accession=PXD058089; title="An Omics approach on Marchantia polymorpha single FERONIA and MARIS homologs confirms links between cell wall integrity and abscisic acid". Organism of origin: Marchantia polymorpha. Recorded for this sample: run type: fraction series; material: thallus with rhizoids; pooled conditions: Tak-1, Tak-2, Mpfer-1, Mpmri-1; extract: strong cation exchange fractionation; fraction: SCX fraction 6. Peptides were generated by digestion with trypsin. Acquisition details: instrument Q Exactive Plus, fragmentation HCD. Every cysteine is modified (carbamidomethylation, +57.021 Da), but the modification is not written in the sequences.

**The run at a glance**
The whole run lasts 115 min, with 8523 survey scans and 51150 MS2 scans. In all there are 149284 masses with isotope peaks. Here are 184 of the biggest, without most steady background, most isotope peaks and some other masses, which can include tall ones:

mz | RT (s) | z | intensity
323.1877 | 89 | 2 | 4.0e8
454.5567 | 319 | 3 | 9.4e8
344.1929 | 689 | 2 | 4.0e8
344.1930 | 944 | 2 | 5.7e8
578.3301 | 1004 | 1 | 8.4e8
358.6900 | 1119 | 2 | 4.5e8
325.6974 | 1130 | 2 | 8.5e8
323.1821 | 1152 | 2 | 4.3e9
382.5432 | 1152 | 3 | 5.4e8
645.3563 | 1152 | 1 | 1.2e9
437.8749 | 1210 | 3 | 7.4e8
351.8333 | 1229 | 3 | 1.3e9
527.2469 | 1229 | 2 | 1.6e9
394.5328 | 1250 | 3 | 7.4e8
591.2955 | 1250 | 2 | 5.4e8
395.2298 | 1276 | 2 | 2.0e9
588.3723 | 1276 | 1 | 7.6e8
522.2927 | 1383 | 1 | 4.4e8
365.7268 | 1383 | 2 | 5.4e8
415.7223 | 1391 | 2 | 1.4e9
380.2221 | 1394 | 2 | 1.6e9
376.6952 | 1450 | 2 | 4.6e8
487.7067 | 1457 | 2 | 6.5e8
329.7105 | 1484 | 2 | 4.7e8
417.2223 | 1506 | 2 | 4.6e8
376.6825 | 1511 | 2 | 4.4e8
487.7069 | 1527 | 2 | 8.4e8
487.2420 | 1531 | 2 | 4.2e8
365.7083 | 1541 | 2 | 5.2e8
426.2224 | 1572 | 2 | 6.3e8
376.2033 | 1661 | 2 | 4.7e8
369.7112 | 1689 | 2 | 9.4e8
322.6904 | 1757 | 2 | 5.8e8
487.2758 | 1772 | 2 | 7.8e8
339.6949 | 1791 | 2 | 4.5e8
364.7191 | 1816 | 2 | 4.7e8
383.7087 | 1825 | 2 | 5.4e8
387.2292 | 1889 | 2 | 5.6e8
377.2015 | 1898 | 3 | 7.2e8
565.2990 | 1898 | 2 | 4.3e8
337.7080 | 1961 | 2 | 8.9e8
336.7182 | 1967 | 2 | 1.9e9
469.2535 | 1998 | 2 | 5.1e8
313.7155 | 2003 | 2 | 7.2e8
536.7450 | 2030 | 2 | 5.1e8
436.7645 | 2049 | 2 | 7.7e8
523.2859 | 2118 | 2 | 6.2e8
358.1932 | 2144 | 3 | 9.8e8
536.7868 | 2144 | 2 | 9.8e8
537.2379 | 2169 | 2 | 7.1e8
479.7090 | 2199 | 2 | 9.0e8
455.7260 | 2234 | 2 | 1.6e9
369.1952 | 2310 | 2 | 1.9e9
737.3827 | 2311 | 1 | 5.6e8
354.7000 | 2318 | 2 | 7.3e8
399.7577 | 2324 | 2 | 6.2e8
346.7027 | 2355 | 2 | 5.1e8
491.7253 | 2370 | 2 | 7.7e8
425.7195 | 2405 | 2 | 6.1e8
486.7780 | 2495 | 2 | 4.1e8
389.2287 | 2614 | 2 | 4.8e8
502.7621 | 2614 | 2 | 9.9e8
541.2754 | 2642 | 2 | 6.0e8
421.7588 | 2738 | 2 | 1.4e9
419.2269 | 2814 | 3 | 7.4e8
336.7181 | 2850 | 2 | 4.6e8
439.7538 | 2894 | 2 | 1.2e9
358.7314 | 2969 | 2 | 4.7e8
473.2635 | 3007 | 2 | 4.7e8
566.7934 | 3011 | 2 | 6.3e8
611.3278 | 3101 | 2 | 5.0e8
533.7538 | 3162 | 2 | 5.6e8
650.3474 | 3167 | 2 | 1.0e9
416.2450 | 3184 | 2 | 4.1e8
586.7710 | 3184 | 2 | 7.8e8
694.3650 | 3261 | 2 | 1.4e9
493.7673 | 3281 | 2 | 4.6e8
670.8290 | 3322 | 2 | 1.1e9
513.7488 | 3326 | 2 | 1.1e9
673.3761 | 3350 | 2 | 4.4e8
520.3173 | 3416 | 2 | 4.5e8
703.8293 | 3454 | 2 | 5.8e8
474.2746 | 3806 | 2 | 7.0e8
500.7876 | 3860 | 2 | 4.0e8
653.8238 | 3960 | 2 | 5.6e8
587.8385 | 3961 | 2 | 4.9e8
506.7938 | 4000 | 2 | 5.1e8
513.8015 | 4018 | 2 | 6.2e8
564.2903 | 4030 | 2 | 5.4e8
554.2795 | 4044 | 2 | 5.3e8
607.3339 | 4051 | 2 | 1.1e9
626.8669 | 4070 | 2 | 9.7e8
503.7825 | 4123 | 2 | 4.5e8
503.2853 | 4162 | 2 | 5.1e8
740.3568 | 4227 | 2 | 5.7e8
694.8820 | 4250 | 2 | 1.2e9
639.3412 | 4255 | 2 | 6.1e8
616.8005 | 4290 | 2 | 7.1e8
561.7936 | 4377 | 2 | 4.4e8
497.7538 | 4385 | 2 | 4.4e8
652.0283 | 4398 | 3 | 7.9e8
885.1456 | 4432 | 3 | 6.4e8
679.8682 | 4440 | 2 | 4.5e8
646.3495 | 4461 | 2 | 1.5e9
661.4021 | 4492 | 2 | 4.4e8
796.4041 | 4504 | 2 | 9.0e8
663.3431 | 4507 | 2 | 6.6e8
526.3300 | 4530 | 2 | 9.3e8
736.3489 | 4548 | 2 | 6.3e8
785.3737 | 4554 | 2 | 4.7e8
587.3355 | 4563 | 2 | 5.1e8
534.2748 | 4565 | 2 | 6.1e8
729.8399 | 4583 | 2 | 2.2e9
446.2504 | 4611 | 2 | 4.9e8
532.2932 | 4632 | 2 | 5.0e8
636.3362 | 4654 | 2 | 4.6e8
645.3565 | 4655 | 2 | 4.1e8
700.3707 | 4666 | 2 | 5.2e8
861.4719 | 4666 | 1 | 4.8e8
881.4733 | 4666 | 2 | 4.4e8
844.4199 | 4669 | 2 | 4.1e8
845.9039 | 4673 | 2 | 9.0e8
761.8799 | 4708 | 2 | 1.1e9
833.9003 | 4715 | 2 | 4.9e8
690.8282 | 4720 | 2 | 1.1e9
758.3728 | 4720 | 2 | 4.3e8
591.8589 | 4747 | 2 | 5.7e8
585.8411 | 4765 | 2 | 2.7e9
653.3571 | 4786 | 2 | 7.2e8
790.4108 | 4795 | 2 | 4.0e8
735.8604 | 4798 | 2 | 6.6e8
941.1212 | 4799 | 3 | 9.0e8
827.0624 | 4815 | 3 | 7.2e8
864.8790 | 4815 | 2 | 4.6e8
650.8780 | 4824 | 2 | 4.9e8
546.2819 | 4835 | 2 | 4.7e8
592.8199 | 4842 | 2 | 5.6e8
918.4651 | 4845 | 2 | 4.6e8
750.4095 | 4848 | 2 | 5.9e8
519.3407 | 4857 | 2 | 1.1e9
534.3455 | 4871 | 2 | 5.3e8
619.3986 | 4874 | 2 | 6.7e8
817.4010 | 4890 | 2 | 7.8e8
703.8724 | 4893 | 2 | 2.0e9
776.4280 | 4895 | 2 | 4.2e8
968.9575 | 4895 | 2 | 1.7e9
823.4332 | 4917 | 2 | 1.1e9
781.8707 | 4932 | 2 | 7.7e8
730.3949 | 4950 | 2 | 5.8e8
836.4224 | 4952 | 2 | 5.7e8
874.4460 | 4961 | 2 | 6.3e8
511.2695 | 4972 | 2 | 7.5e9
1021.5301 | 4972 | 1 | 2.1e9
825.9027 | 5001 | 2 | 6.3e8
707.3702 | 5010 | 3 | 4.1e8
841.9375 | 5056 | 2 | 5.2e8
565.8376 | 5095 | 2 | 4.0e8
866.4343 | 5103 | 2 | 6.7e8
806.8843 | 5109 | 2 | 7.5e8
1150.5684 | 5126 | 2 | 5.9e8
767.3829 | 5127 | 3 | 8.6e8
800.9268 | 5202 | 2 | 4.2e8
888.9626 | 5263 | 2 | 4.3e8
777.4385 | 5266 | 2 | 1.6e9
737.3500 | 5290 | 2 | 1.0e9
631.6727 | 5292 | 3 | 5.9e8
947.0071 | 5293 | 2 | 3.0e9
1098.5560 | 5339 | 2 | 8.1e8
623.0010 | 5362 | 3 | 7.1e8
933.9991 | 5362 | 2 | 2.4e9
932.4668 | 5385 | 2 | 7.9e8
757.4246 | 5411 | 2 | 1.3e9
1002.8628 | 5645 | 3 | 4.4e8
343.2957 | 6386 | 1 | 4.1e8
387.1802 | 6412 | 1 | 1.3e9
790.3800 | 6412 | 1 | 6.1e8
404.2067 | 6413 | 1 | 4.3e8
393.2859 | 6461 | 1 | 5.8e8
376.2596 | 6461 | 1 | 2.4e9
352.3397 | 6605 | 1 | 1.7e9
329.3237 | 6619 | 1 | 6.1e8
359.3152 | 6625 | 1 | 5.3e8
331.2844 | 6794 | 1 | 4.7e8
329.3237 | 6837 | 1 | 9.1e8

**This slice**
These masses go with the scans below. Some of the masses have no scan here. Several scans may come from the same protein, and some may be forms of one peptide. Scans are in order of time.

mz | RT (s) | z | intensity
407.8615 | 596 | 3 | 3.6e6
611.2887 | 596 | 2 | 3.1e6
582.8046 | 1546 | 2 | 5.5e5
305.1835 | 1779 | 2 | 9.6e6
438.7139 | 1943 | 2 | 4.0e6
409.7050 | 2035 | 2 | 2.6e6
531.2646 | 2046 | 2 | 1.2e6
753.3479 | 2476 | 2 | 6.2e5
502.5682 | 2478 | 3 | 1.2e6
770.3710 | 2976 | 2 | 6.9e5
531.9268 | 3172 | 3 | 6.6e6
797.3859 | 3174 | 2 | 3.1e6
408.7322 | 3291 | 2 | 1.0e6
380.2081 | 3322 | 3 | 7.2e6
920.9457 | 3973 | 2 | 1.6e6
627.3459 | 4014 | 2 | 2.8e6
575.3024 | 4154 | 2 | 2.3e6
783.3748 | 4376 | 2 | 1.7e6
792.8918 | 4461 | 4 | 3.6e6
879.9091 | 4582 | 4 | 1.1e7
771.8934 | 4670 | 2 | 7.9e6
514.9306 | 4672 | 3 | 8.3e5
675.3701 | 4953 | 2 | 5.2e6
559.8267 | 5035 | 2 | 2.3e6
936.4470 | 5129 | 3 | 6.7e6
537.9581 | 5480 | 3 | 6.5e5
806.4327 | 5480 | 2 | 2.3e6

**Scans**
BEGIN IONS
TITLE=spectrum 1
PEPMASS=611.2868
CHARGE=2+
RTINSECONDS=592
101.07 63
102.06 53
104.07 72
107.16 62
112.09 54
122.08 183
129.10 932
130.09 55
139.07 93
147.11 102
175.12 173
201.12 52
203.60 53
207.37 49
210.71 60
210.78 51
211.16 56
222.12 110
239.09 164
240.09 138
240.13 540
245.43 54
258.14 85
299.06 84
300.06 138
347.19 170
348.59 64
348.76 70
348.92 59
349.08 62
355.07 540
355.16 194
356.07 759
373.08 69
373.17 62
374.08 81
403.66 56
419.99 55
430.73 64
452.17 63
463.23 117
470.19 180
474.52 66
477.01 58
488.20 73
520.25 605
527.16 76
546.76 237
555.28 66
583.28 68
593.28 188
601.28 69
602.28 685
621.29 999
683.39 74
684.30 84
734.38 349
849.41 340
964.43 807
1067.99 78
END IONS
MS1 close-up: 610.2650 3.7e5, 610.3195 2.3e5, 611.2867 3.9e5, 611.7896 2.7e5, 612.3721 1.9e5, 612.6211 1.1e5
Candidates, best first:
- EKDDLTGSSGGR	almost certain
Source protein: Tetratricopeptide repeat protein 1 (Mp_4g15030, A0AAF6BA24)
Explained peaks: 102.06 = a_1; 112.09 = R-NH3 immonium; 175.12 = y_1; 240.13 = b_2-H2O; 258.14 = b_2; 355.16 = b_3-H2O; 373.17 = b_3; 463.23 = y_5; 470.19 = b_4-H2O; 488.20 = b_4; 520.25 = y_6; 546.76 = y_11++; 583.28 = b_5-H2O; 601.28 = b_5; 602.28 = precursor-H2O++; 621.29 = y_7; 734.38 = y_8; 849.41 = y_9; 964.43 = y_10

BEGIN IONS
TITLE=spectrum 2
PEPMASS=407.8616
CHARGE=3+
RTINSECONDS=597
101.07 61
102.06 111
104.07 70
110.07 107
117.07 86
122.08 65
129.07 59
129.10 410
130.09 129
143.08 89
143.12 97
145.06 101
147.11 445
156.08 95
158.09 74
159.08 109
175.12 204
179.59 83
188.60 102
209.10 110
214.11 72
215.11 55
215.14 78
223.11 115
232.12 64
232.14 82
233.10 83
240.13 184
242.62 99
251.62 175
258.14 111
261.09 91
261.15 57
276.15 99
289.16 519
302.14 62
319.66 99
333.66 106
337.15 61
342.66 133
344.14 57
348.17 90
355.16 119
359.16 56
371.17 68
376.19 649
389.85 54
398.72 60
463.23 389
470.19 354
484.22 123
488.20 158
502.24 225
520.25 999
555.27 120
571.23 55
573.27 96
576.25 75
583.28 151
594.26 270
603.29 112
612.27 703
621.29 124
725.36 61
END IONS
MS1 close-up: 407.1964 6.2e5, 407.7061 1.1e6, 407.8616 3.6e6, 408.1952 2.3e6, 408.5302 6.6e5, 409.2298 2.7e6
Same neutral mass as scan 1, in a different charge state and at about the same time. Shared peaks include scan 1's b_2, b_4, y_1, y_5, y_6 and y_7.
Candidates, best first:
- EKDDLTGSSGGR	almost certain
Source protein: Tetratricopeptide repeat protein 1 (Mp_4g15030, A0AAF6BA24)
Explained peaks: 102.06 = a_1; 117.07 = int GS-CO; 145.06 = int GS; 158.09 = y_1-NH3; 159.08 = int TG; 175.12 = y_1; 179.59 = y_4-H2O++; 188.60 = y_4++; 215.11 = y_2-NH3; 215.14 = int LT; 223.11 = y_5-H2O++; 232.12 = y_5++; 232.14 = y_2; 240.13 = b_2-H2O; 251.62 = y_6-H2O++; 258.14 = b_2; 289.16 = y_3; 302.14 = y_7-H2O++; 342.66 = b_6-H2O++; 344.14 = int DDL; 355.16 = b_3-H2O; 359.16 = y_4-NH3; 371.17 = b_7-H2O++; 376.19 = y_4; 463.23 = y_5; 470.19 = b_4-H2O; 488.20 = b_4; 502.24 = y_6-H2O; 520.25 = y_6; 583.28 = b_5-H2O; 603.29 = y_7-H2O; 621.29 = y_7

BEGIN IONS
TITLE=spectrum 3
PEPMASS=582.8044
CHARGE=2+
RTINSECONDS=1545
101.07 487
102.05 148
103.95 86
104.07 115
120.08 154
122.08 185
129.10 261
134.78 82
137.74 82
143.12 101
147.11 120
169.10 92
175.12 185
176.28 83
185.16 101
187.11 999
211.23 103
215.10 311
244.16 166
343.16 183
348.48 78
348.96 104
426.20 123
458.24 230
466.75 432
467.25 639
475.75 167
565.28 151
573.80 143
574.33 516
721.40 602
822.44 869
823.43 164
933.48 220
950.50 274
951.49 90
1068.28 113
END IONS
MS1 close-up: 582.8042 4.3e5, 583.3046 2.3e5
Candidates, best first:
- DVQTFSSRPK	almost certain
Source protein: Cytochrome P450 (AXG93_1390s1190, A0A176WAN7)
Explained peaks: 101.07 = Q immonium; 120.08 = F immonium; 129.10 = y_1-H2O; 147.11 = y_1; 187.11 = a_2; 215.10 = b_2; 244.16 = y_2; 343.16 = b_3; 426.20 = b_4-H2O; 466.75 = y_8-H2O++; 467.25 = y_8-NH3++; 475.75 = y_8++; 573.80 = precursor-H2O++; 574.33 = y_5; 721.40 = y_6; 822.44 = y_7; 933.48 = y_8-NH3; 950.50 = y_8

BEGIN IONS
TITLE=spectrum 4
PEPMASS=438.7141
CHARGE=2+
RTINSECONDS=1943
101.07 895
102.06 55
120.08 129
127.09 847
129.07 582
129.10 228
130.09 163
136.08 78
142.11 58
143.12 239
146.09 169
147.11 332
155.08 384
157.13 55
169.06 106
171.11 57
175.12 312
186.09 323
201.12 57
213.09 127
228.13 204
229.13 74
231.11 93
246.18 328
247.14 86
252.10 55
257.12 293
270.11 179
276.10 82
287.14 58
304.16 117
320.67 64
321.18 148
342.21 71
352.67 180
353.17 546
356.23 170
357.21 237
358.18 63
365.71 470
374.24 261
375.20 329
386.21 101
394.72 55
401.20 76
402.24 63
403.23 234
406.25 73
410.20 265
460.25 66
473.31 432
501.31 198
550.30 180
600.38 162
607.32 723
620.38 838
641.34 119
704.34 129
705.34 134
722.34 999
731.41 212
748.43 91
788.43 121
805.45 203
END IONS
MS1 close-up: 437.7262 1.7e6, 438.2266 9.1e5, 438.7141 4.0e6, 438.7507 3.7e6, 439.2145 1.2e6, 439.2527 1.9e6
Candidates, best first:
- GPDGFVER	almost certain
Source protein: Glycosyltransferase (AXG93_3415s1090, A0A176WEN8)
Explained peaks: 102.06 = E immonium; 120.08 = F immonium; 127.09 = a_2; 155.08 = b_2; 175.12 = y_1; 252.10 = b_3-H2O; 270.11 = b_3; 287.14 = y_2-NH3; 304.16 = y_2; 352.67 = y_6-H2O++; 386.21 = y_3-NH3; 401.20 = y_7-H2O++; 403.23 = y_3; 410.20 = y_7++; 550.30 = y_4; 607.32 = y_5; 704.34 = y_6-H2O; 722.34 = y_6
Probable co-eluting peptide: AGQFVQVK (2+, m/z 438.75): 129.07 = b_2; 147.11 = y_1; 246.18 = y_2; 257.12 = b_3; 374.24 = y_3; 473.31 = y_4; 620.38 = y_5; 748.43 = y_6; 805.45 = y_7

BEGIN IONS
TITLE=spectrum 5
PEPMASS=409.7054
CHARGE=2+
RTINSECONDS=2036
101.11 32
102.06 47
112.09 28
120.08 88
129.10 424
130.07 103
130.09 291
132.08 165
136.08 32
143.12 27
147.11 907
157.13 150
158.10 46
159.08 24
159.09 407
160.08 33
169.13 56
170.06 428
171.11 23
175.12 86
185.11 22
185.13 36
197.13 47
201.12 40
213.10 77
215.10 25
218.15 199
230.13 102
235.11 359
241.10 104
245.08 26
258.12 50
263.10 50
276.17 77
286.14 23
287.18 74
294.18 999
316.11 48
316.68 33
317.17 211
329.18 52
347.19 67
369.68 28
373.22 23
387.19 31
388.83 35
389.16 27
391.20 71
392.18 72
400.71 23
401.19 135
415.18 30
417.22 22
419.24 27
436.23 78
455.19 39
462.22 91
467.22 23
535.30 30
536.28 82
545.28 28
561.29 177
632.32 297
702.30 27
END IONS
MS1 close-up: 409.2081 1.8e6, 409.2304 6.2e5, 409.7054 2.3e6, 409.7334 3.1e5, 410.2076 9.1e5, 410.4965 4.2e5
Candidates, best first:
- WAVDEAK	almost certain
Source protein: Glycosyltransferase (AXG93_3415s1090, A0A176WEN8)
Explained peaks: 101.11 = K immonium; 102.06 = E immonium; 129.10 = y_1-H2O; 130.09 = y_1-NH3; 147.11 = y_1; 159.09 = W immonium; 201.12 = y_2-NH3; 218.15 = y_2; 230.13 = a_2; 258.12 = b_2; 286.14 = int AVD; 316.11 = int DEA; 329.18 = y_3-H2O; 347.19 = y_3; 401.19 = precursor-NH3++; 415.18 = int AVDE; 462.22 = y_4; 561.29 = y_5; 632.32 = y_6

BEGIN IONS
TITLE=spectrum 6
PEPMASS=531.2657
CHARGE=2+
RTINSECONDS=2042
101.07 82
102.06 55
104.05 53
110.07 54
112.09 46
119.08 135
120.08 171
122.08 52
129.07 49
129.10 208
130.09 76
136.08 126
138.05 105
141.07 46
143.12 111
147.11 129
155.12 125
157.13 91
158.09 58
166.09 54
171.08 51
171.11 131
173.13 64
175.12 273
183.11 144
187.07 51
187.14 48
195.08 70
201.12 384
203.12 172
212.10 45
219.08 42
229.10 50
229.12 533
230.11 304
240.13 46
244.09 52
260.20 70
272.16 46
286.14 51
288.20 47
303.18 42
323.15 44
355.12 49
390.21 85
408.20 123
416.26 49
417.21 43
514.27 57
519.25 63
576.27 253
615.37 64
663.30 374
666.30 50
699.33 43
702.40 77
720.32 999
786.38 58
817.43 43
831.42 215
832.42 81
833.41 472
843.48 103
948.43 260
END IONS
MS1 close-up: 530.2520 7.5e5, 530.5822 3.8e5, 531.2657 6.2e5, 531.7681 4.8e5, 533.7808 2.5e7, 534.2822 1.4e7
Candidates, best first:
- LDLGSGENTR	almost certain
Source protein: Glycosyltransferase (AXG93_3415s1090, A0A176WEN8)
Explained peaks: 102.06 = E immonium; 112.09 = R-NH3 immonium; 143.12 = int LG-CO; 158.09 = y_1-NH3; 171.11 = int LG; 175.12 = y_1; 187.07 = int GE; 201.12 = a_2; 229.12 = b_2; 244.09 = int EN; 323.15 = y_6-H2O++; 390.21 = y_3; 408.20 = y_8-H2O++; 417.21 = y_8++; 519.25 = y_4; 576.27 = y_5; 663.30 = y_6; 720.32 = y_7; 833.41 = y_8; 948.43 = y_9

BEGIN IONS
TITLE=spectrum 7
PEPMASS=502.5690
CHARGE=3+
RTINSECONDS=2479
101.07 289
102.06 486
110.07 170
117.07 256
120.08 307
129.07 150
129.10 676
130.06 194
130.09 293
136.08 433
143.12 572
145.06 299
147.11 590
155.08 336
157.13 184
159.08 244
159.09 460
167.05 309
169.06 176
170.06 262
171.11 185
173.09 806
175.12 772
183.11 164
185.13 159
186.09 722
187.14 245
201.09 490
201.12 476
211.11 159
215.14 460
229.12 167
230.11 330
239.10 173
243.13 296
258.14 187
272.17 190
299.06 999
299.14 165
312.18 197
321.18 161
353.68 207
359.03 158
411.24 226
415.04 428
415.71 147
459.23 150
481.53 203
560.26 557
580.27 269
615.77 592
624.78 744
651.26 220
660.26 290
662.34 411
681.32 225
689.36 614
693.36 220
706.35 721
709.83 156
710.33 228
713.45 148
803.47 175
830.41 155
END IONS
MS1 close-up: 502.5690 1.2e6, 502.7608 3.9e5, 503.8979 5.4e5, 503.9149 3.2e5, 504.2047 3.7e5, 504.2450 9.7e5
Candidates, best first:
- SGLEDSSHLMQSSK	almost certain
Source protein: FHA domain-containing protein (AXG93_1630s1240, A0A176VQN9)
Explained peaks: 101.07 = Q immonium; 102.06 = E immonium; 110.07 = H immonium; 117.07 = a_2; 129.10 = y_1-H2O; 130.09 = y_1-NH3; 145.06 = b_2; 147.11 = y_1; 258.14 = b_3; 321.18 = y_3; 415.71 = y_7++; 459.23 = y_8++; 560.26 = y_10++; 580.27 = y_5; 615.77 = y_11-H2O++; 624.78 = y_11++; 681.32 = y_12++; 693.36 = y_6; 709.83 = y_13++; 710.33 = y_13++ M+1; 830.41 = y_7

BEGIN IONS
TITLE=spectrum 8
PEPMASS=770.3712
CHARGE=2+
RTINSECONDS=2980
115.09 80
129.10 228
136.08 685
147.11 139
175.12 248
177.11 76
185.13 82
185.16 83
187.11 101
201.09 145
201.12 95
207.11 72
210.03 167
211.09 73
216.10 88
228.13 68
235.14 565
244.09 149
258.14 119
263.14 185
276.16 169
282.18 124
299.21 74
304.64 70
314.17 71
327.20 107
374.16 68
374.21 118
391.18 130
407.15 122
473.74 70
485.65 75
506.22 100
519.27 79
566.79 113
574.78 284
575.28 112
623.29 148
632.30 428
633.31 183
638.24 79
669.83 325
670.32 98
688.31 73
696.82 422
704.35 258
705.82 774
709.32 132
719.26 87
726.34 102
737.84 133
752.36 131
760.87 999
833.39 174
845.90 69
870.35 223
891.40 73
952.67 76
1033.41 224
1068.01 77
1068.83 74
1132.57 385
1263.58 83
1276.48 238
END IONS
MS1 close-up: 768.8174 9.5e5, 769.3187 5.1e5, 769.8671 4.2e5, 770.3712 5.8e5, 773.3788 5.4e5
Candidates, best first: no reliable match

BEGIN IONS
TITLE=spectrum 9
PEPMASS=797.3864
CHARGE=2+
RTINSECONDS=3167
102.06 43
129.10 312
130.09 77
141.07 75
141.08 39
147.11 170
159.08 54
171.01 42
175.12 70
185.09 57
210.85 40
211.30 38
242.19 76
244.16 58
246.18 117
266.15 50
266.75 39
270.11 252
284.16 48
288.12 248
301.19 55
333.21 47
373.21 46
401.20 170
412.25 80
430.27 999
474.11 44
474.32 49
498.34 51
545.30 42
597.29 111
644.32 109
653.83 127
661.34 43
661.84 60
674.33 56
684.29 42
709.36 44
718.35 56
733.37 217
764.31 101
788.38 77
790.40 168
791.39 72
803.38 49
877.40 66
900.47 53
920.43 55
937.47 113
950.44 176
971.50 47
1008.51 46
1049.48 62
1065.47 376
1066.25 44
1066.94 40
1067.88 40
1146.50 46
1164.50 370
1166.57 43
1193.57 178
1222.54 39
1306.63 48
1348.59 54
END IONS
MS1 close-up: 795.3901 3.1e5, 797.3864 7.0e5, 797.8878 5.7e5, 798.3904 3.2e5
Candidates, best first:
- ASELKDFEEDPSVK	almost certain
Source protein: Tetratricopeptide repeat protein 1 (Mp_4g15030, A0AAF6BA24)
Explained peaks: 102.06 = E immonium; 129.10 = y_1-H2O; 130.09 = y_1-NH3; 141.07 = b_2-H2O; 147.11 = y_1; 159.08 = b_2; 185.09 = int PS; 242.19 = int LK; 246.18 = y_2; 266.15 = int PSV-H2O; 270.11 = b_3-H2O; 284.16 = int PSV; 288.12 = b_3; 333.21 = y_3; 373.21 = a_4; 401.20 = b_4; 412.25 = y_4-H2O; 430.27 = y_4; 545.30 = y_5; 597.29 = y_10++; 644.32 = b_6; 653.83 = y_11++; 674.33 = y_6; 718.35 = y_12++; 788.38 = precursor-H2O++; 791.39 = b_7; 803.38 = y_7; 920.43 = b_8; 950.44 = y_8; 1049.48 = b_9; 1065.47 = y_9; 1146.50 = b_10-H2O; 1164.50 = b_10; 1193.57 = y_10; 1348.59 = b_12

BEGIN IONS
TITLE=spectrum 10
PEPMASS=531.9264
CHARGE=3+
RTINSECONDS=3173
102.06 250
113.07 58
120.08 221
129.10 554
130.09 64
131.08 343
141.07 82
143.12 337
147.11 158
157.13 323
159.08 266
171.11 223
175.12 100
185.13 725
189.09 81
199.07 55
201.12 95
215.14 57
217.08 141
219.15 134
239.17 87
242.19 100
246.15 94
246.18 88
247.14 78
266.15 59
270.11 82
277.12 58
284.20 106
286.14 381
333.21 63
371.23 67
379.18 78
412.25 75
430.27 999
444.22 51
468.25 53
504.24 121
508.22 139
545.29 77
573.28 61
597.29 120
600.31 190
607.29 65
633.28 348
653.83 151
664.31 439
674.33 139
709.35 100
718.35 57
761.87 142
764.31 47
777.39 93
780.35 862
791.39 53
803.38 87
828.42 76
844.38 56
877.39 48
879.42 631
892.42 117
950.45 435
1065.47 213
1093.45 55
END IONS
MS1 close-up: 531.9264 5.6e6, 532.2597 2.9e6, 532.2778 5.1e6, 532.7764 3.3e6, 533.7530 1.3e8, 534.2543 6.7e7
Same neutral mass as scan 9, in a different charge state and at about the same time. Recurring here: scan 9's y_5, y_6, y_7, y_8, y_9, y_10++, y_11++ and y_12++.
Candidates, best first:
- ASELKDFEEDPSVK	almost certain
Source protein: Tetratricopeptide repeat protein 1 (Mp_4g15030, A0AAF6BA24)
Explained peaks: 102.06 = E immonium; 120.08 = F immonium; 129.10 = y_1-H2O; 130.09 = y_1-NH3; 131.08 = a_2; 141.07 = b_2-H2O; 147.11 = y_1; 159.08 = b_2; 246.18 = y_2; 270.11 = b_3-H2O; 333.21 = y_3; 371.23 = int ELK; 412.25 = y_4-H2O; 430.27 = y_4; 545.29 = y_5; 597.29 = y_10++; 653.83 = y_11++; 674.33 = y_6; 709.35 = y_12-H2O++; 718.35 = y_12++; 761.87 = y_13++; 791.39 = b_7; 803.38 = y_7; 950.45 = y_8; 1065.47 = y_9
Probable co-eluting peptide: IAVFEEEAR (2+, m/z 532.28): 175.12 = y_1; 185.13 = b_2; 246.15 = y_2; 284.20 = b_3; 504.24 = y_4; 633.28 = y_5; 780.35 = y_6; 879.42 = y_7

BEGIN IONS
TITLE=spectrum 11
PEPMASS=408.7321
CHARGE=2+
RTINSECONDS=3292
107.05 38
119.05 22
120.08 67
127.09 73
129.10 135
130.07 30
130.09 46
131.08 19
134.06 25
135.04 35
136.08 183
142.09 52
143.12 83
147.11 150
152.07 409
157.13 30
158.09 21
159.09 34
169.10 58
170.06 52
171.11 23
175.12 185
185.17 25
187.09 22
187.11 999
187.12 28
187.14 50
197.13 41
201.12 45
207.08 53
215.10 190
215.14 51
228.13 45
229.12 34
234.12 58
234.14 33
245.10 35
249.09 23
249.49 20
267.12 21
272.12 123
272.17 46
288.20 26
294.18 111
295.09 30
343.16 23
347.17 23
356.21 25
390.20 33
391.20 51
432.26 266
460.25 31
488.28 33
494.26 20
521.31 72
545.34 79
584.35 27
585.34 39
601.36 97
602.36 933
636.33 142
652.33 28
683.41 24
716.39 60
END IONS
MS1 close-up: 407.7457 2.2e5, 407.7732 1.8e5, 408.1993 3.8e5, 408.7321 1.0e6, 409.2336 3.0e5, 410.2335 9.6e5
Candidates, best first:
- DVGLGSLR	highly likely
- VDGLERK	less likely
Source protein: JmjC domain-containing protein (AXG93_3911s1580, A0A176W4T4)
Explained peaks (best match): 143.12 = int GL-CO; 158.09 = y_1-NH3; 171.11 = int GL; 175.12 = y_1; 187.11 = a_2; 201.12 = int SL; 215.10 = b_2; 228.13 = int GLG; 272.12 = b_3; 288.20 = y_2; 432.26 = y_4; 545.34 = y_5; 584.35 = y_6-H2O; 585.34 = y_6-NH3; 602.36 = y_6; 683.41 = y_7-H2O

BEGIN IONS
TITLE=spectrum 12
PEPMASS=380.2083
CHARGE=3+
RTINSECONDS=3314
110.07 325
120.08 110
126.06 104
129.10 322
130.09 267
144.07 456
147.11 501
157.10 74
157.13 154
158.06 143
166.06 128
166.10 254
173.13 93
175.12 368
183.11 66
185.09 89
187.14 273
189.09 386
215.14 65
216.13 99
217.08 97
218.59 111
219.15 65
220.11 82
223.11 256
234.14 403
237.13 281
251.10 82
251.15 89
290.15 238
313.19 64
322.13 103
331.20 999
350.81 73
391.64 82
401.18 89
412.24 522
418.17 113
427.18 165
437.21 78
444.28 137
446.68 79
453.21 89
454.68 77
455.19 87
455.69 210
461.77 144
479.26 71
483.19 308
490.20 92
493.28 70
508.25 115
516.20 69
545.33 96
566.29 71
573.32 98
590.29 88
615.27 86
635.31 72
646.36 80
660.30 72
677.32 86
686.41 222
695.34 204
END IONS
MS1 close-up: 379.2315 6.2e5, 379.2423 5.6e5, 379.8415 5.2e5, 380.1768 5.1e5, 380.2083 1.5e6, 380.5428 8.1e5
Candidates, best first:
- DTVHLEIPSK	almost certain
Source protein: Large ribosomal RNA subunit accumulation protein YceD (AXG93_4689s1470, A0A176WKG1)
Explained peaks: 110.07 = H immonium; 129.10 = y_1-H2O; 130.09 = y_1-NH3; 147.11 = y_1; 157.10 = y_3-H2O++; 166.10 = y_3++; 185.09 = int PS; 189.09 = a_2; 216.13 = y_2-H2O; 217.08 = b_2; 234.14 = y_2; 237.13 = int VH; 251.15 = int HL; 313.19 = y_3-H2O; 331.20 = y_3; 412.24 = y_7++; 444.28 = y_4; 453.21 = b_4; 461.77 = y_8++; 479.26 = int VHLE; 493.28 = int HLEI; 566.29 = b_5; 573.32 = y_5; 677.32 = b_6-H2O; 686.41 = y_6; 695.34 = b_6

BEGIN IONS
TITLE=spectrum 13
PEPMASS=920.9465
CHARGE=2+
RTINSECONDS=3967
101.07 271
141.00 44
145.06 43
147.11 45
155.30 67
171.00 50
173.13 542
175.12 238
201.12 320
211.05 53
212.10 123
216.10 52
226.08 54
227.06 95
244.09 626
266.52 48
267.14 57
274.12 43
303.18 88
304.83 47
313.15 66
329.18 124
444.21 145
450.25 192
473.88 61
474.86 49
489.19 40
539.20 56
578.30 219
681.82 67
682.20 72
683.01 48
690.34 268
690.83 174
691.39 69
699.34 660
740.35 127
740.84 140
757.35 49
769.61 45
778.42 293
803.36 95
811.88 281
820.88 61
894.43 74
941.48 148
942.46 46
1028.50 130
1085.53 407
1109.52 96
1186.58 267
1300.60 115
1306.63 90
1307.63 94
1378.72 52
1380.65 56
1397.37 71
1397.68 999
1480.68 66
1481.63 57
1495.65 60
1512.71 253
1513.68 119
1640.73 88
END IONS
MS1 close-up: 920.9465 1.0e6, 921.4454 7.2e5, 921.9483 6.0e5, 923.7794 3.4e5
Candidates, best first:
- TVQDPNTGSYSIQFQR	almost certain
Source protein: Tetratricopeptide repeat protein 1 (Mp_4g15030, A0AAF6BA24)
Explained peaks: 101.07 = Q immonium; 145.06 = int GS; 173.13 = a_2; 175.12 = y_1; 201.12 = b_2; 212.10 = int PN; 216.10 = int NT; 244.09 = int QD; 303.18 = y_2; 329.18 = b_3; 444.21 = b_4; 450.25 = y_3; 578.30 = y_4; 690.34 = y_12-H2O++; 690.83 = y_12-NH3++; 691.39 = y_5; 699.34 = y_12++; 778.42 = y_6; 811.88 = y_14-H2O++; 820.88 = y_14++; 941.48 = y_7; 1085.53 = y_9; 1186.58 = y_10; 1380.65 = y_12-NH3; 1397.68 = y_12; 1512.71 = y_13

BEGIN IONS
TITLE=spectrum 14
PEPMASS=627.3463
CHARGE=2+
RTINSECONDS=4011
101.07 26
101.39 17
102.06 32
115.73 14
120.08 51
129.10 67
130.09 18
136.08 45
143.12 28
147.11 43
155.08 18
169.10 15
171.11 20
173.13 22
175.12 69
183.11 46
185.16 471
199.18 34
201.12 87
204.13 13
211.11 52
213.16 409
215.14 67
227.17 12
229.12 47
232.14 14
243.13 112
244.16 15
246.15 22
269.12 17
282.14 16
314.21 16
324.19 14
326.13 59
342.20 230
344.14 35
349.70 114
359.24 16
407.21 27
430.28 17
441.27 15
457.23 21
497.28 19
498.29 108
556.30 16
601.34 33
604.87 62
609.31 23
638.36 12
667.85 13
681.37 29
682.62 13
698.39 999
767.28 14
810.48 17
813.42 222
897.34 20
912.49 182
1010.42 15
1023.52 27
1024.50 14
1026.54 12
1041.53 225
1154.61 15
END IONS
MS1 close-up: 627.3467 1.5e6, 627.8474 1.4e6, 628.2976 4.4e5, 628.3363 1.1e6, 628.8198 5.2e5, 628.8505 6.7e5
Candidates, best first:
- VLEVDPGNALAR	almost certain
Source protein: Tetratricopeptide repeat protein 1 (Mp_4g15030, A0AAF6BA24)
Explained peaks: 102.06 = E immonium; 155.08 = int PG; 175.12 = y_1; 185.16 = a_2; 201.12 = int EV-CO; 211.11 = int EV-H2O; 213.16 = b_2; 215.14 = int LE-CO; 229.12 = int EV; 243.13 = int LE; 246.15 = y_2; 269.12 = int PGN; 314.21 = a_3; 324.19 = b_3-H2O; 326.13 = int EVD-H2O; 342.20 = b_3; 344.14 = int EVD; 349.70 = y_7++; 359.24 = y_3; 407.21 = y_8++; 430.28 = y_4; 441.27 = b_4; 457.23 = int LEVD; 556.30 = b_5; 601.34 = y_6; 681.37 = y_7-NH3; 698.39 = y_7; 813.42 = y_8; 912.49 = y_9; 1023.52 = y_10-H2O; 1024.50 = y_10-NH3; 1041.53 = y_10; 1154.61 = y_11

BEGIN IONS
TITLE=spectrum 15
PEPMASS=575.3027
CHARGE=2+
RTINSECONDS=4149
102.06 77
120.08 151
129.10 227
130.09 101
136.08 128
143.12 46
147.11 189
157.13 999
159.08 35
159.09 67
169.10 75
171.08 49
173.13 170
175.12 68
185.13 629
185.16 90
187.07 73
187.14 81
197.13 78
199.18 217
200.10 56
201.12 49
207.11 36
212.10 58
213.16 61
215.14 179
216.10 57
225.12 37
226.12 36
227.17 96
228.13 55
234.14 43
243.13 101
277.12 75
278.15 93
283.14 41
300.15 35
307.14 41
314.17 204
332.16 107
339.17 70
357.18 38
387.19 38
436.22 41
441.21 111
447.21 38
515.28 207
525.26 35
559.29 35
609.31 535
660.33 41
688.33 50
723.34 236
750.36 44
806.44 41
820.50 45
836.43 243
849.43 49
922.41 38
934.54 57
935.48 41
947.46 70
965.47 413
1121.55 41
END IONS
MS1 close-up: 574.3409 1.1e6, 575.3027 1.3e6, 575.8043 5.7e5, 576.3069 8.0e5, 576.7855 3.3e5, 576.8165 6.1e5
Candidates, best first:
- ALELNPAYMK	almost certain
Source protein: Tetratricopeptide repeat protein 1 (Mp_4g15030, A0AAF6BA24)
Explained peaks: 102.06 = E immonium; 129.10 = y_1-H2O; 130.09 = y_1-NH3; 136.08 = Y immonium; 147.11 = y_1; 157.13 = a_2; 169.10 = int PA; 185.13 = b_2; 212.10 = int NP; 215.14 = int LE-CO; 225.12 = int LE-H2O; 228.13 = int LN; 243.13 = int LE; 278.15 = y_2; 283.14 = int NPA; 314.17 = b_3; 332.16 = int PAY; 339.17 = int ELN-H2O; 357.18 = int ELN; 441.21 = y_3; 609.31 = y_5; 723.34 = y_6; 836.43 = y_7; 947.46 = y_8-H2O; 965.47 = y_8

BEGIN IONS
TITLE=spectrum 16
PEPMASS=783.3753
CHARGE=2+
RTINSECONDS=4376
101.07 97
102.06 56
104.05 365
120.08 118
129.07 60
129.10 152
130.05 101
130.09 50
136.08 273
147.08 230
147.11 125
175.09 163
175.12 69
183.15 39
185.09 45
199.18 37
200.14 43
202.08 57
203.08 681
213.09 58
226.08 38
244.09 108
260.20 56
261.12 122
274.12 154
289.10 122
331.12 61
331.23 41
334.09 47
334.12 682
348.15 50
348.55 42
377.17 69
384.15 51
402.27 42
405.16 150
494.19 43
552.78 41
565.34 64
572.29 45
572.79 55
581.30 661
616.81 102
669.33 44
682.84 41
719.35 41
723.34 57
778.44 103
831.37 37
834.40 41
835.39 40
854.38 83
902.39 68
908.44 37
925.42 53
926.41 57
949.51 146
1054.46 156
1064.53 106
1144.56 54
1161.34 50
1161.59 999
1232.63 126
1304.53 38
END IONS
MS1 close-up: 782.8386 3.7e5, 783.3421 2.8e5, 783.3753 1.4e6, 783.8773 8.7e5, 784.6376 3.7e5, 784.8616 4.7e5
Candidates, best first:
- MAMAPDGNGGVYAALK	almost certain
Source protein: UDP-N-acetylglucosamine pyrophosphorylase (AXG93_4139s1050, A0A176VRC0)
Explained peaks: 104.05 = M immonium; 129.10 = y_1-H2O; 130.09 = y_1-NH3; 136.08 = Y immonium; 147.11 = y_1; 175.09 = a_2; 185.09 = int PD-CO; 203.08 = b_2; 213.09 = int PD; 260.20 = y_2; 274.12 = int AMA; 331.23 = y_3; 334.12 = b_3; 377.17 = a_4; 384.15 = int PDGN; 402.27 = y_4; 405.16 = b_4; 565.34 = y_5; 572.29 = y_12-H2O++; 572.79 = y_12-NH3++; 581.30 = y_12++; 616.81 = y_13++; 778.44 = y_8; 949.51 = y_10; 1064.53 = y_11; 1144.56 = y_12-NH3; 1161.59 = y_12; 1232.63 = y_13

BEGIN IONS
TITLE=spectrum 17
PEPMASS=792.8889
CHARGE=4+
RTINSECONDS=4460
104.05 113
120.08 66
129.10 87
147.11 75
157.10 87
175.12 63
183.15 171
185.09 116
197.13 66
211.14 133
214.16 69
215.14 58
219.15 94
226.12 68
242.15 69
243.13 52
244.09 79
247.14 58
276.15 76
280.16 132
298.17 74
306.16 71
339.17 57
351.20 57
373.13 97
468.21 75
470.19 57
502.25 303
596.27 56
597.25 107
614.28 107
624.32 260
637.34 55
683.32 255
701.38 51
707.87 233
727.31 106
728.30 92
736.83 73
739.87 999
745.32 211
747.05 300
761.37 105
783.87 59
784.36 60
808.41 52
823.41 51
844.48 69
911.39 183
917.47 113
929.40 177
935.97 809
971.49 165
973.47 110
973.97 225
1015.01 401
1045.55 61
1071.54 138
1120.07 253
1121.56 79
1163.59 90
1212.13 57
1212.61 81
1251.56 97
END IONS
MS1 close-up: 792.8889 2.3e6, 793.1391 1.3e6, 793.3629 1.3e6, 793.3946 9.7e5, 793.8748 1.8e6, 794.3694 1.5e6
Candidates, best first: unknown

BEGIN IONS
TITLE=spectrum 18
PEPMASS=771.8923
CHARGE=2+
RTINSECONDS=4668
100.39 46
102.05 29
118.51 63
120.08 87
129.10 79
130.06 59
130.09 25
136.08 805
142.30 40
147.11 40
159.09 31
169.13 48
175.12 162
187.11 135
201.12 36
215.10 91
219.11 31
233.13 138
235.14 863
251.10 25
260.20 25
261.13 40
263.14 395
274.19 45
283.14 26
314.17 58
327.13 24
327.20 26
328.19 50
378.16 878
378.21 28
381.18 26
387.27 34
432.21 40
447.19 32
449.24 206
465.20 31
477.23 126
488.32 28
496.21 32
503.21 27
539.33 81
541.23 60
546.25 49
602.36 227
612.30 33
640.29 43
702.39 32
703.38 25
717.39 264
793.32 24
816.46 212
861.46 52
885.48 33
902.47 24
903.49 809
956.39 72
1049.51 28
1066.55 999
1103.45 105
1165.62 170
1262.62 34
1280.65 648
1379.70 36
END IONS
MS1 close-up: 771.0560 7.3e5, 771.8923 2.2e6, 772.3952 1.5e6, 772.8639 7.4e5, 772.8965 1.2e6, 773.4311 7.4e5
Candidates, best first:
- YVDVYSVDNTLVR	almost certain
Source protein: UDP-N-acetylglucosamine pyrophosphorylase (AXG93_4139s1050, A0A176VRC0)
Explained peaks: 136.08 = Y immonium; 175.12 = y_1; 187.11 = int SV; 215.10 = int VD; 235.14 = a_2; 251.10 = int YS; 263.14 = b_2; 274.19 = y_2; 314.17 = int VDV; 378.16 = b_3; 387.27 = y_3; 449.24 = a_4; 465.20 = int DVYS; 477.23 = b_4; 488.32 = y_4; 602.36 = y_5; 612.30 = a_5; 640.29 = b_5; 717.39 = y_6; 816.46 = y_7; 885.48 = y_8-H2O; 903.49 = y_8; 1066.55 = y_9; 1165.62 = y_10; 1280.65 = y_11

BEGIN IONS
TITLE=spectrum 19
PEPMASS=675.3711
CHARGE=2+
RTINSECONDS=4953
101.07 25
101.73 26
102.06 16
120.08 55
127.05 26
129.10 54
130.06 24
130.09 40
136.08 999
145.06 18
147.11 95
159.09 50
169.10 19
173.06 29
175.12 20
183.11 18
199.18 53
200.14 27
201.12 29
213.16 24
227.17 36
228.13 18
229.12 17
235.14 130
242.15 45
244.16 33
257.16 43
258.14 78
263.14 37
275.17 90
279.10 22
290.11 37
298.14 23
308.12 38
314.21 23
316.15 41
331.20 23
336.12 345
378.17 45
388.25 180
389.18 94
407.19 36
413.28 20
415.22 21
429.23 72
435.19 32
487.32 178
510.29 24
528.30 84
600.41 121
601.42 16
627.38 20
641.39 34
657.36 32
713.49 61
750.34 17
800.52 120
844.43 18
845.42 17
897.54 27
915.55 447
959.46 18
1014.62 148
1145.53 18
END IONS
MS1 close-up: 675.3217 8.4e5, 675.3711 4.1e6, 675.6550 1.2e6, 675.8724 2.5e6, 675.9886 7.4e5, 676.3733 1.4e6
Candidates, best first:
- GDYVDSLIVLQK	almost certain
Source protein: Cytochrome P450 (AXG93_1390s1190, A0A176WAN7)
Explained peaks: 101.07 = Q immonium; 129.10 = y_1-H2O; 130.09 = y_1-NH3; 136.08 = Y immonium; 145.06 = a_2; 147.11 = y_1; 173.06 = b_2; 183.11 = int SL-H2O; 199.18 = int LI-CO; 201.12 = int SL; 213.16 = int IV; 227.17 = int LI; 235.14 = int YV-CO; 242.15 = int LQ; 257.16 = y_2-H2O; 258.14 = y_2-NH3; 263.14 = int YV; 275.17 = y_2; 279.10 = int DY; 298.14 = int DSL-H2O; 308.12 = a_3; 314.21 = int SLI; 316.15 = int DSL; 336.12 = b_3; 378.17 = int DYV; 388.25 = y_3; 407.19 = a_4; 429.23 = int DSLI; 435.19 = b_4; 487.32 = y_4; 600.41 = y_5; 713.49 = y_6; 800.52 = y_7; 897.54 = y_8-H2O; 915.55 = y_8; 1014.62 = y_9

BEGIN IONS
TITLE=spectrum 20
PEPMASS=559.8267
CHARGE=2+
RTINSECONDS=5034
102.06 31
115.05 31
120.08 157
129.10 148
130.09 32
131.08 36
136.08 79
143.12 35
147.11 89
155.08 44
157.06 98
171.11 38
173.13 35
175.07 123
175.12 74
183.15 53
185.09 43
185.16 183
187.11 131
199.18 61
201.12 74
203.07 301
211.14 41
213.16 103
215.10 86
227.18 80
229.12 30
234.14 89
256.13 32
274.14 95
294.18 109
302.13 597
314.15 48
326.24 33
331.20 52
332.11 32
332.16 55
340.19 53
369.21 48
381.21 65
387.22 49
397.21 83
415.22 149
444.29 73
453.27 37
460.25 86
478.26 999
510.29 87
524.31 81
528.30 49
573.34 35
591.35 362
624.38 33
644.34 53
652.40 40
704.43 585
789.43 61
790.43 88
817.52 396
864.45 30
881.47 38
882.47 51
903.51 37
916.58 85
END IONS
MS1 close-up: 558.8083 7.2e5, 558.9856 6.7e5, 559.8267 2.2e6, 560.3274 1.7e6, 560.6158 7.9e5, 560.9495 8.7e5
Candidates, best first:
- SDVILLPSFK	almost certain
Source protein: a variant or close relative of Glycosyltransferase (AXG93_3415s1090, A0A176WEN8)
Explained peaks: 120.08 = F immonium; 129.10 = y_1-H2O; 130.09 = y_1-NH3; 147.11 = y_1; 175.07 = a_2; 183.15 = int LP-CO; 185.09 = int PS; 185.16 = int VI-CO; 187.11 = int DV-CO; 199.18 = int IL-CO; 203.07 = b_2; 211.14 = int LP; 213.16 = int VI; 215.10 = int DV; 227.18 = int IL; 274.14 = a_3; 294.18 = y_2; 302.13 = b_3; 314.15 = int PSF-H2O; 326.24 = int VIL; 332.16 = int PSF; 381.21 = y_3; 387.22 = a_4; 397.21 = b_4-H2O; 415.22 = b_4; 460.25 = y_4-H2O; 478.26 = y_4; 510.29 = b_5-H2O; 528.30 = b_5; 573.34 = y_5-H2O; 591.35 = y_5; 704.43 = y_6; 817.52 = y_7; 916.58 = y_8

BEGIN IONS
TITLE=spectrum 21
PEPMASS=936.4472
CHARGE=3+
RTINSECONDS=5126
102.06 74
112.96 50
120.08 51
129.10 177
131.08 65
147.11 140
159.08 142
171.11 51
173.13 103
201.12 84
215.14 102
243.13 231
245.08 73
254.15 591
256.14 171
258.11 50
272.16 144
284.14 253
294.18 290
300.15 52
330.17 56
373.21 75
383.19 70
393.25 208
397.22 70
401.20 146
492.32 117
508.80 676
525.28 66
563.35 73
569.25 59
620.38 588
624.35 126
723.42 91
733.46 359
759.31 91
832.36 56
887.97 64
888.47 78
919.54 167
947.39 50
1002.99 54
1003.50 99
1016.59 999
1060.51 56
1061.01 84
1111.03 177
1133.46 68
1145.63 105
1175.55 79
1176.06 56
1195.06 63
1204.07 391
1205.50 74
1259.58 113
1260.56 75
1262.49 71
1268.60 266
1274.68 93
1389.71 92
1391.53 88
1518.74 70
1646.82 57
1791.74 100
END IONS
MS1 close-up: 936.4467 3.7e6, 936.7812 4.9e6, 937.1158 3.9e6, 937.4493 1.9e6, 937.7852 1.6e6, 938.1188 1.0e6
Candidates, best first:
- ASIEGETDTEKQEDEEPWLGAVVFK	almost certain
Source protein: Large ribosomal RNA subunit accumulation protein YceD (AXG93_4689s1470, A0A176WKG1)
Explained peaks: 102.06 = E immonium; 120.08 = F immonium; 129.10 = y_1-H2O; 131.08 = a_2; 147.11 = y_1; 159.08 = b_2; 171.11 = int LG; 173.13 = int SI-CO; 201.12 = int SI; 215.14 = int IE-CO; 243.13 = int IE; 245.08 = int ED; 254.15 = b_3-H2O; 256.14 = int PW-CO; 258.11 = int QE; 272.16 = b_3; 284.14 = int PW; 294.18 = y_2; 300.15 = int IEG; 330.17 = int SIE; 373.21 = a_4; 383.19 = b_4-H2O; 393.25 = y_3; 397.22 = int PWL; 401.20 = b_4; 492.32 = y_4; 508.80 = y_9++; 525.28 = int PWLGA; 563.35 = y_5; 569.25 = b_6-H2O; 620.38 = y_6; 624.35 = int PWLGAV; 733.46 = y_7; 919.54 = y_8; 1002.99 = y_17++; 1003.50 = y_17++ M+1; 1016.59 = y_9; 1060.51 = y_18++; 1061.01 = y_18++ M+1; 1111.03 = y_19++; 1145.63 = y_10; 1175.55 = y_20++; 1195.06 = y_21-H2O++; 1204.07 = y_21++; 1259.58 = y_22-H2O++; 1268.60 = y_22++; 1274.68 = y_11; 1389.71 = y_12; 1518.74 = y_13; 1646.82 = y_14; 1791.74 = b_16

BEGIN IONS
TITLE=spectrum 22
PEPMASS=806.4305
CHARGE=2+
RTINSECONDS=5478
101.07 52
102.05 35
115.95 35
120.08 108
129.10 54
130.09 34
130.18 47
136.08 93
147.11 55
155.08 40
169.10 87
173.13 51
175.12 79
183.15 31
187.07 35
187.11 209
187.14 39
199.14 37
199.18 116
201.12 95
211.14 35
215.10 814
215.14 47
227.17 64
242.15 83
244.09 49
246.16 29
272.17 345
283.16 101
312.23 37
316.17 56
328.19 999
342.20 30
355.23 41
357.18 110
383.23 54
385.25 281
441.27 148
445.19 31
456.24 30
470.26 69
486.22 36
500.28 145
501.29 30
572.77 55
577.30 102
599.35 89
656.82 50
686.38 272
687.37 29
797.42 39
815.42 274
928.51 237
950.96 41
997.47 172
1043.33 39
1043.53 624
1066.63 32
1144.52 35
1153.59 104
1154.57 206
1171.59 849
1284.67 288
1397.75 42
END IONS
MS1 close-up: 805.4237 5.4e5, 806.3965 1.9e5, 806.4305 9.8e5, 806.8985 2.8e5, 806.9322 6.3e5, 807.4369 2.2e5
Candidates, best first:
- DVLIQDLESVDLPR	almost certain
Source protein: UDP-N-acetylglucosamine pyrophosphorylase (AXG93_4139s1050, A0A176VRC0)
Explained peaks: 101.07 = Q immonium; 102.05 = E immonium; 175.12 = y_1; 183.15 = int LP-CO; 187.11 = a_2; 199.18 = int LI-CO; 211.14 = int LP; 215.10 = b_2; 227.17 = int LI; 242.15 = int IQ; 244.09 = int QD; 272.17 = y_2; 328.19 = b_3; 355.23 = int LIQ; 357.18 = int IQD; 385.25 = y_3; 441.27 = b_4; 445.19 = int DLES; 456.24 = y_8-NH3++; 470.26 = int LIQD; 486.22 = int QDLE; 500.28 = y_4; 577.30 = y_10-H2O++; 599.35 = y_5; 686.38 = y_6; 797.42 = precursor-H2O++; 815.42 = y_7; 928.51 = y_8; 1043.53 = y_9; 1153.59 = y_10-H2O; 1154.57 = y_10-NH3; 1171.59 = y_10; 1284.67 = y_11; 1397.75 = y_12

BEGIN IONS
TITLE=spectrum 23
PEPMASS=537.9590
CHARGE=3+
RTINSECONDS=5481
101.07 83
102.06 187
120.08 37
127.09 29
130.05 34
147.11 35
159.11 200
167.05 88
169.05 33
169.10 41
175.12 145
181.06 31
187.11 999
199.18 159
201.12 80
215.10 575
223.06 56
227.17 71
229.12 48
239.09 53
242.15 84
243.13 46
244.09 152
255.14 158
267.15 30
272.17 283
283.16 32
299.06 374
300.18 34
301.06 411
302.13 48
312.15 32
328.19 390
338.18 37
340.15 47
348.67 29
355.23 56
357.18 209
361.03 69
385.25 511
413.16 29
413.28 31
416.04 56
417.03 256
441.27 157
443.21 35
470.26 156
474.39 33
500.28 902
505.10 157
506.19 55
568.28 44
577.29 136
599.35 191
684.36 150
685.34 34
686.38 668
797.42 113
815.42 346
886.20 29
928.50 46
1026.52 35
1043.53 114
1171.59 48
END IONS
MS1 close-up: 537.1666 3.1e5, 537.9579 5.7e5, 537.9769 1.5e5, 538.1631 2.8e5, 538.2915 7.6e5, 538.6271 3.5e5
Same neutral mass as scan 22, in a different charge state and at about the same time. The peaks in common include that scan's y_3, y_4, y_5, y_6, y_7, y_8, y_9 and y_10.
Candidates, best first:
- DVLIQDLESVDLPR	almost certain
Source protein: UDP-N-acetylglucosamine pyrophosphorylase (AXG93_4139s1050, A0A176VRC0)
Explained peaks: 101.07 = Q immonium; 102.06 = E immonium; 175.12 = y_1; 187.11 = a_2; 199.18 = int LI-CO; 201.12 = int DL-CO; 215.10 = b_2; 227.17 = int LI; 229.12 = int DL; 242.15 = int IQ; 243.13 = int LE; 244.09 = int QD; 255.14 = y_2-NH3; 272.17 = y_2; 300.18 = y_5++; 302.13 = int SVD; 328.19 = b_3; 355.23 = int LIQ; 357.18 = int IQD; 385.25 = y_3; 413.28 = a_4; 441.27 = b_4; 470.26 = int LIQD; 500.28 = y_4; 577.29 = y_10-H2O++; 599.35 = y_5; 684.36 = b_6; 686.38 = y_6; 815.42 = y_7; 928.50 = y_8; 1043.53 = y_9; 1171.59 = y_10

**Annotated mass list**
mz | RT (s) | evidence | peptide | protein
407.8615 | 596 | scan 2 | EKDDLTGSSGGR | Tetratricopeptide repeat protein 1 (A0AAF6BA24)
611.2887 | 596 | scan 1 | EKDDLTGSSGGR | Tetratricopeptide repeat protein 1 (A0AAF6BA24)
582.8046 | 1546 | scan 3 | DVQTFSSRPK | Cytochrome P450 (A0A176WAN7)
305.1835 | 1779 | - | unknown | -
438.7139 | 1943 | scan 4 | GPDGFVER | Glycosyltransferase (A0A176WEN8)
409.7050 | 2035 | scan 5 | WAVDEAK | Glycosyltransferase (A0A176WEN8)
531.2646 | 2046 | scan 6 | LDLGSGENTR | Glycosyltransferase (A0A176WEN8)
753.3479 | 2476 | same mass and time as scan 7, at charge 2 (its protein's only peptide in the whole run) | SGLEDSSHLMQSSK | FHA domain-containing protein (A0A176VQN9) (rests on one peptide)
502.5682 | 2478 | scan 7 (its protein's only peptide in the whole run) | SGLEDSSHLMQSSK | FHA domain-containing protein (A0A176VQN9) (rests on one peptide)
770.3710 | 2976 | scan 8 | unknown | -
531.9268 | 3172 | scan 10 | ASELKDFEEDPSVK | Tetratricopeptide repeat protein 1 (A0AAF6BA24)
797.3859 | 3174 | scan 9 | ASELKDFEEDPSVK | Tetratricopeptide repeat protein 1 (A0AAF6BA24)
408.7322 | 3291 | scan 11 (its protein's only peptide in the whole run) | DVGLGSLR | JmjC domain-containing protein (A0A176W4T4) (rests on one peptide)
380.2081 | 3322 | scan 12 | DTVHLEIPSK | Large ribosomal RNA subunit accumulation protein YceD (A0A176WKG1)
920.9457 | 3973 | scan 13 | TVQDPNTGSYSIQFQR | Tetratricopeptide repeat protein 1 (A0AAF6BA24)
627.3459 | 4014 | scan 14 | VLEVDPGNALAR | Tetratricopeptide repeat protein 1 (A0AAF6BA24)
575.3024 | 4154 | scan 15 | ALELNPAYMK | Tetratricopeptide repeat protein 1 (A0AAF6BA24)
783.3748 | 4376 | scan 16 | MAMAPDGNGGVYAALK | UDP-N-acetylglucosamine pyrophosphorylase (A0A176VRC0)
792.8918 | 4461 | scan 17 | unknown | -
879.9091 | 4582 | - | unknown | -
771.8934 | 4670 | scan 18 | YVDVYSVDNTLVR | UDP-N-acetylglucosamine pyrophosphorylase (A0A176VRC0)
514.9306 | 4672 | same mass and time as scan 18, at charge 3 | YVDVYSVDNTLVR | UDP-N-acetylglucosamine pyrophosphorylase (A0A176VRC0)
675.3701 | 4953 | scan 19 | GDYVDSLIVLQK | Cytochrome P450 (A0A176WAN7)
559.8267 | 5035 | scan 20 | SDVILLPSFK | a variant or close relative of Glycosyltransferase (A0A176WEN8)
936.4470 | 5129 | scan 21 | ASIEGETDTEKQEDEEPWLGAVVFK | Large ribosomal RNA subunit accumulation protein YceD (A0A176WKG1)
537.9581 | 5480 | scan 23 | DVLIQDLESVDLPR | UDP-N-acetylglucosamine pyrophosphorylase (A0A176VRC0)
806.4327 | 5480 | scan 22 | DVLIQDLESVDLPR | UDP-N-acetylglucosamine pyrophosphorylase (A0A176VRC0)

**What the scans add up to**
- Scans 1, 2, 9, 10, 13, 14 and 15: 5 peptides of Tetratricopeptide repeat protein 1 (Mp_4g15030, A0AAF6BA24). These scans cover residues 35-46, 174-187, 217-226, 251-262 and 307-322 of its 322 residues.
- Scans 3 and 19: 2 peptides of Cytochrome P450 (AXG93_1390s1190, A0A176WAN7). These scans cover residues 109-118 and 278-289 of its 520 residues.
- Scans 4, 5, 6 and 20: 4 peptides of Glycosyltransferase (AXG93_3415s1090, A0A176WEN8) or of its close relatives.
- Scans 12 and 21: 2 peptides of Large ribosomal RNA subunit accumulation protein YceD (AXG93_4689s1470, A0A176WKG1). These scans cover residues 86-110 and 266-275 of its 333 residues.
- Scans 16, 18, 22 and 23: 3 peptides of UDP-N-acetylglucosamine pyrophosphorylase (AXG93_4139s1050, A0A176VRC0). These scans cover residues 41-54, 221-236 and 251-263 of its 537 residues.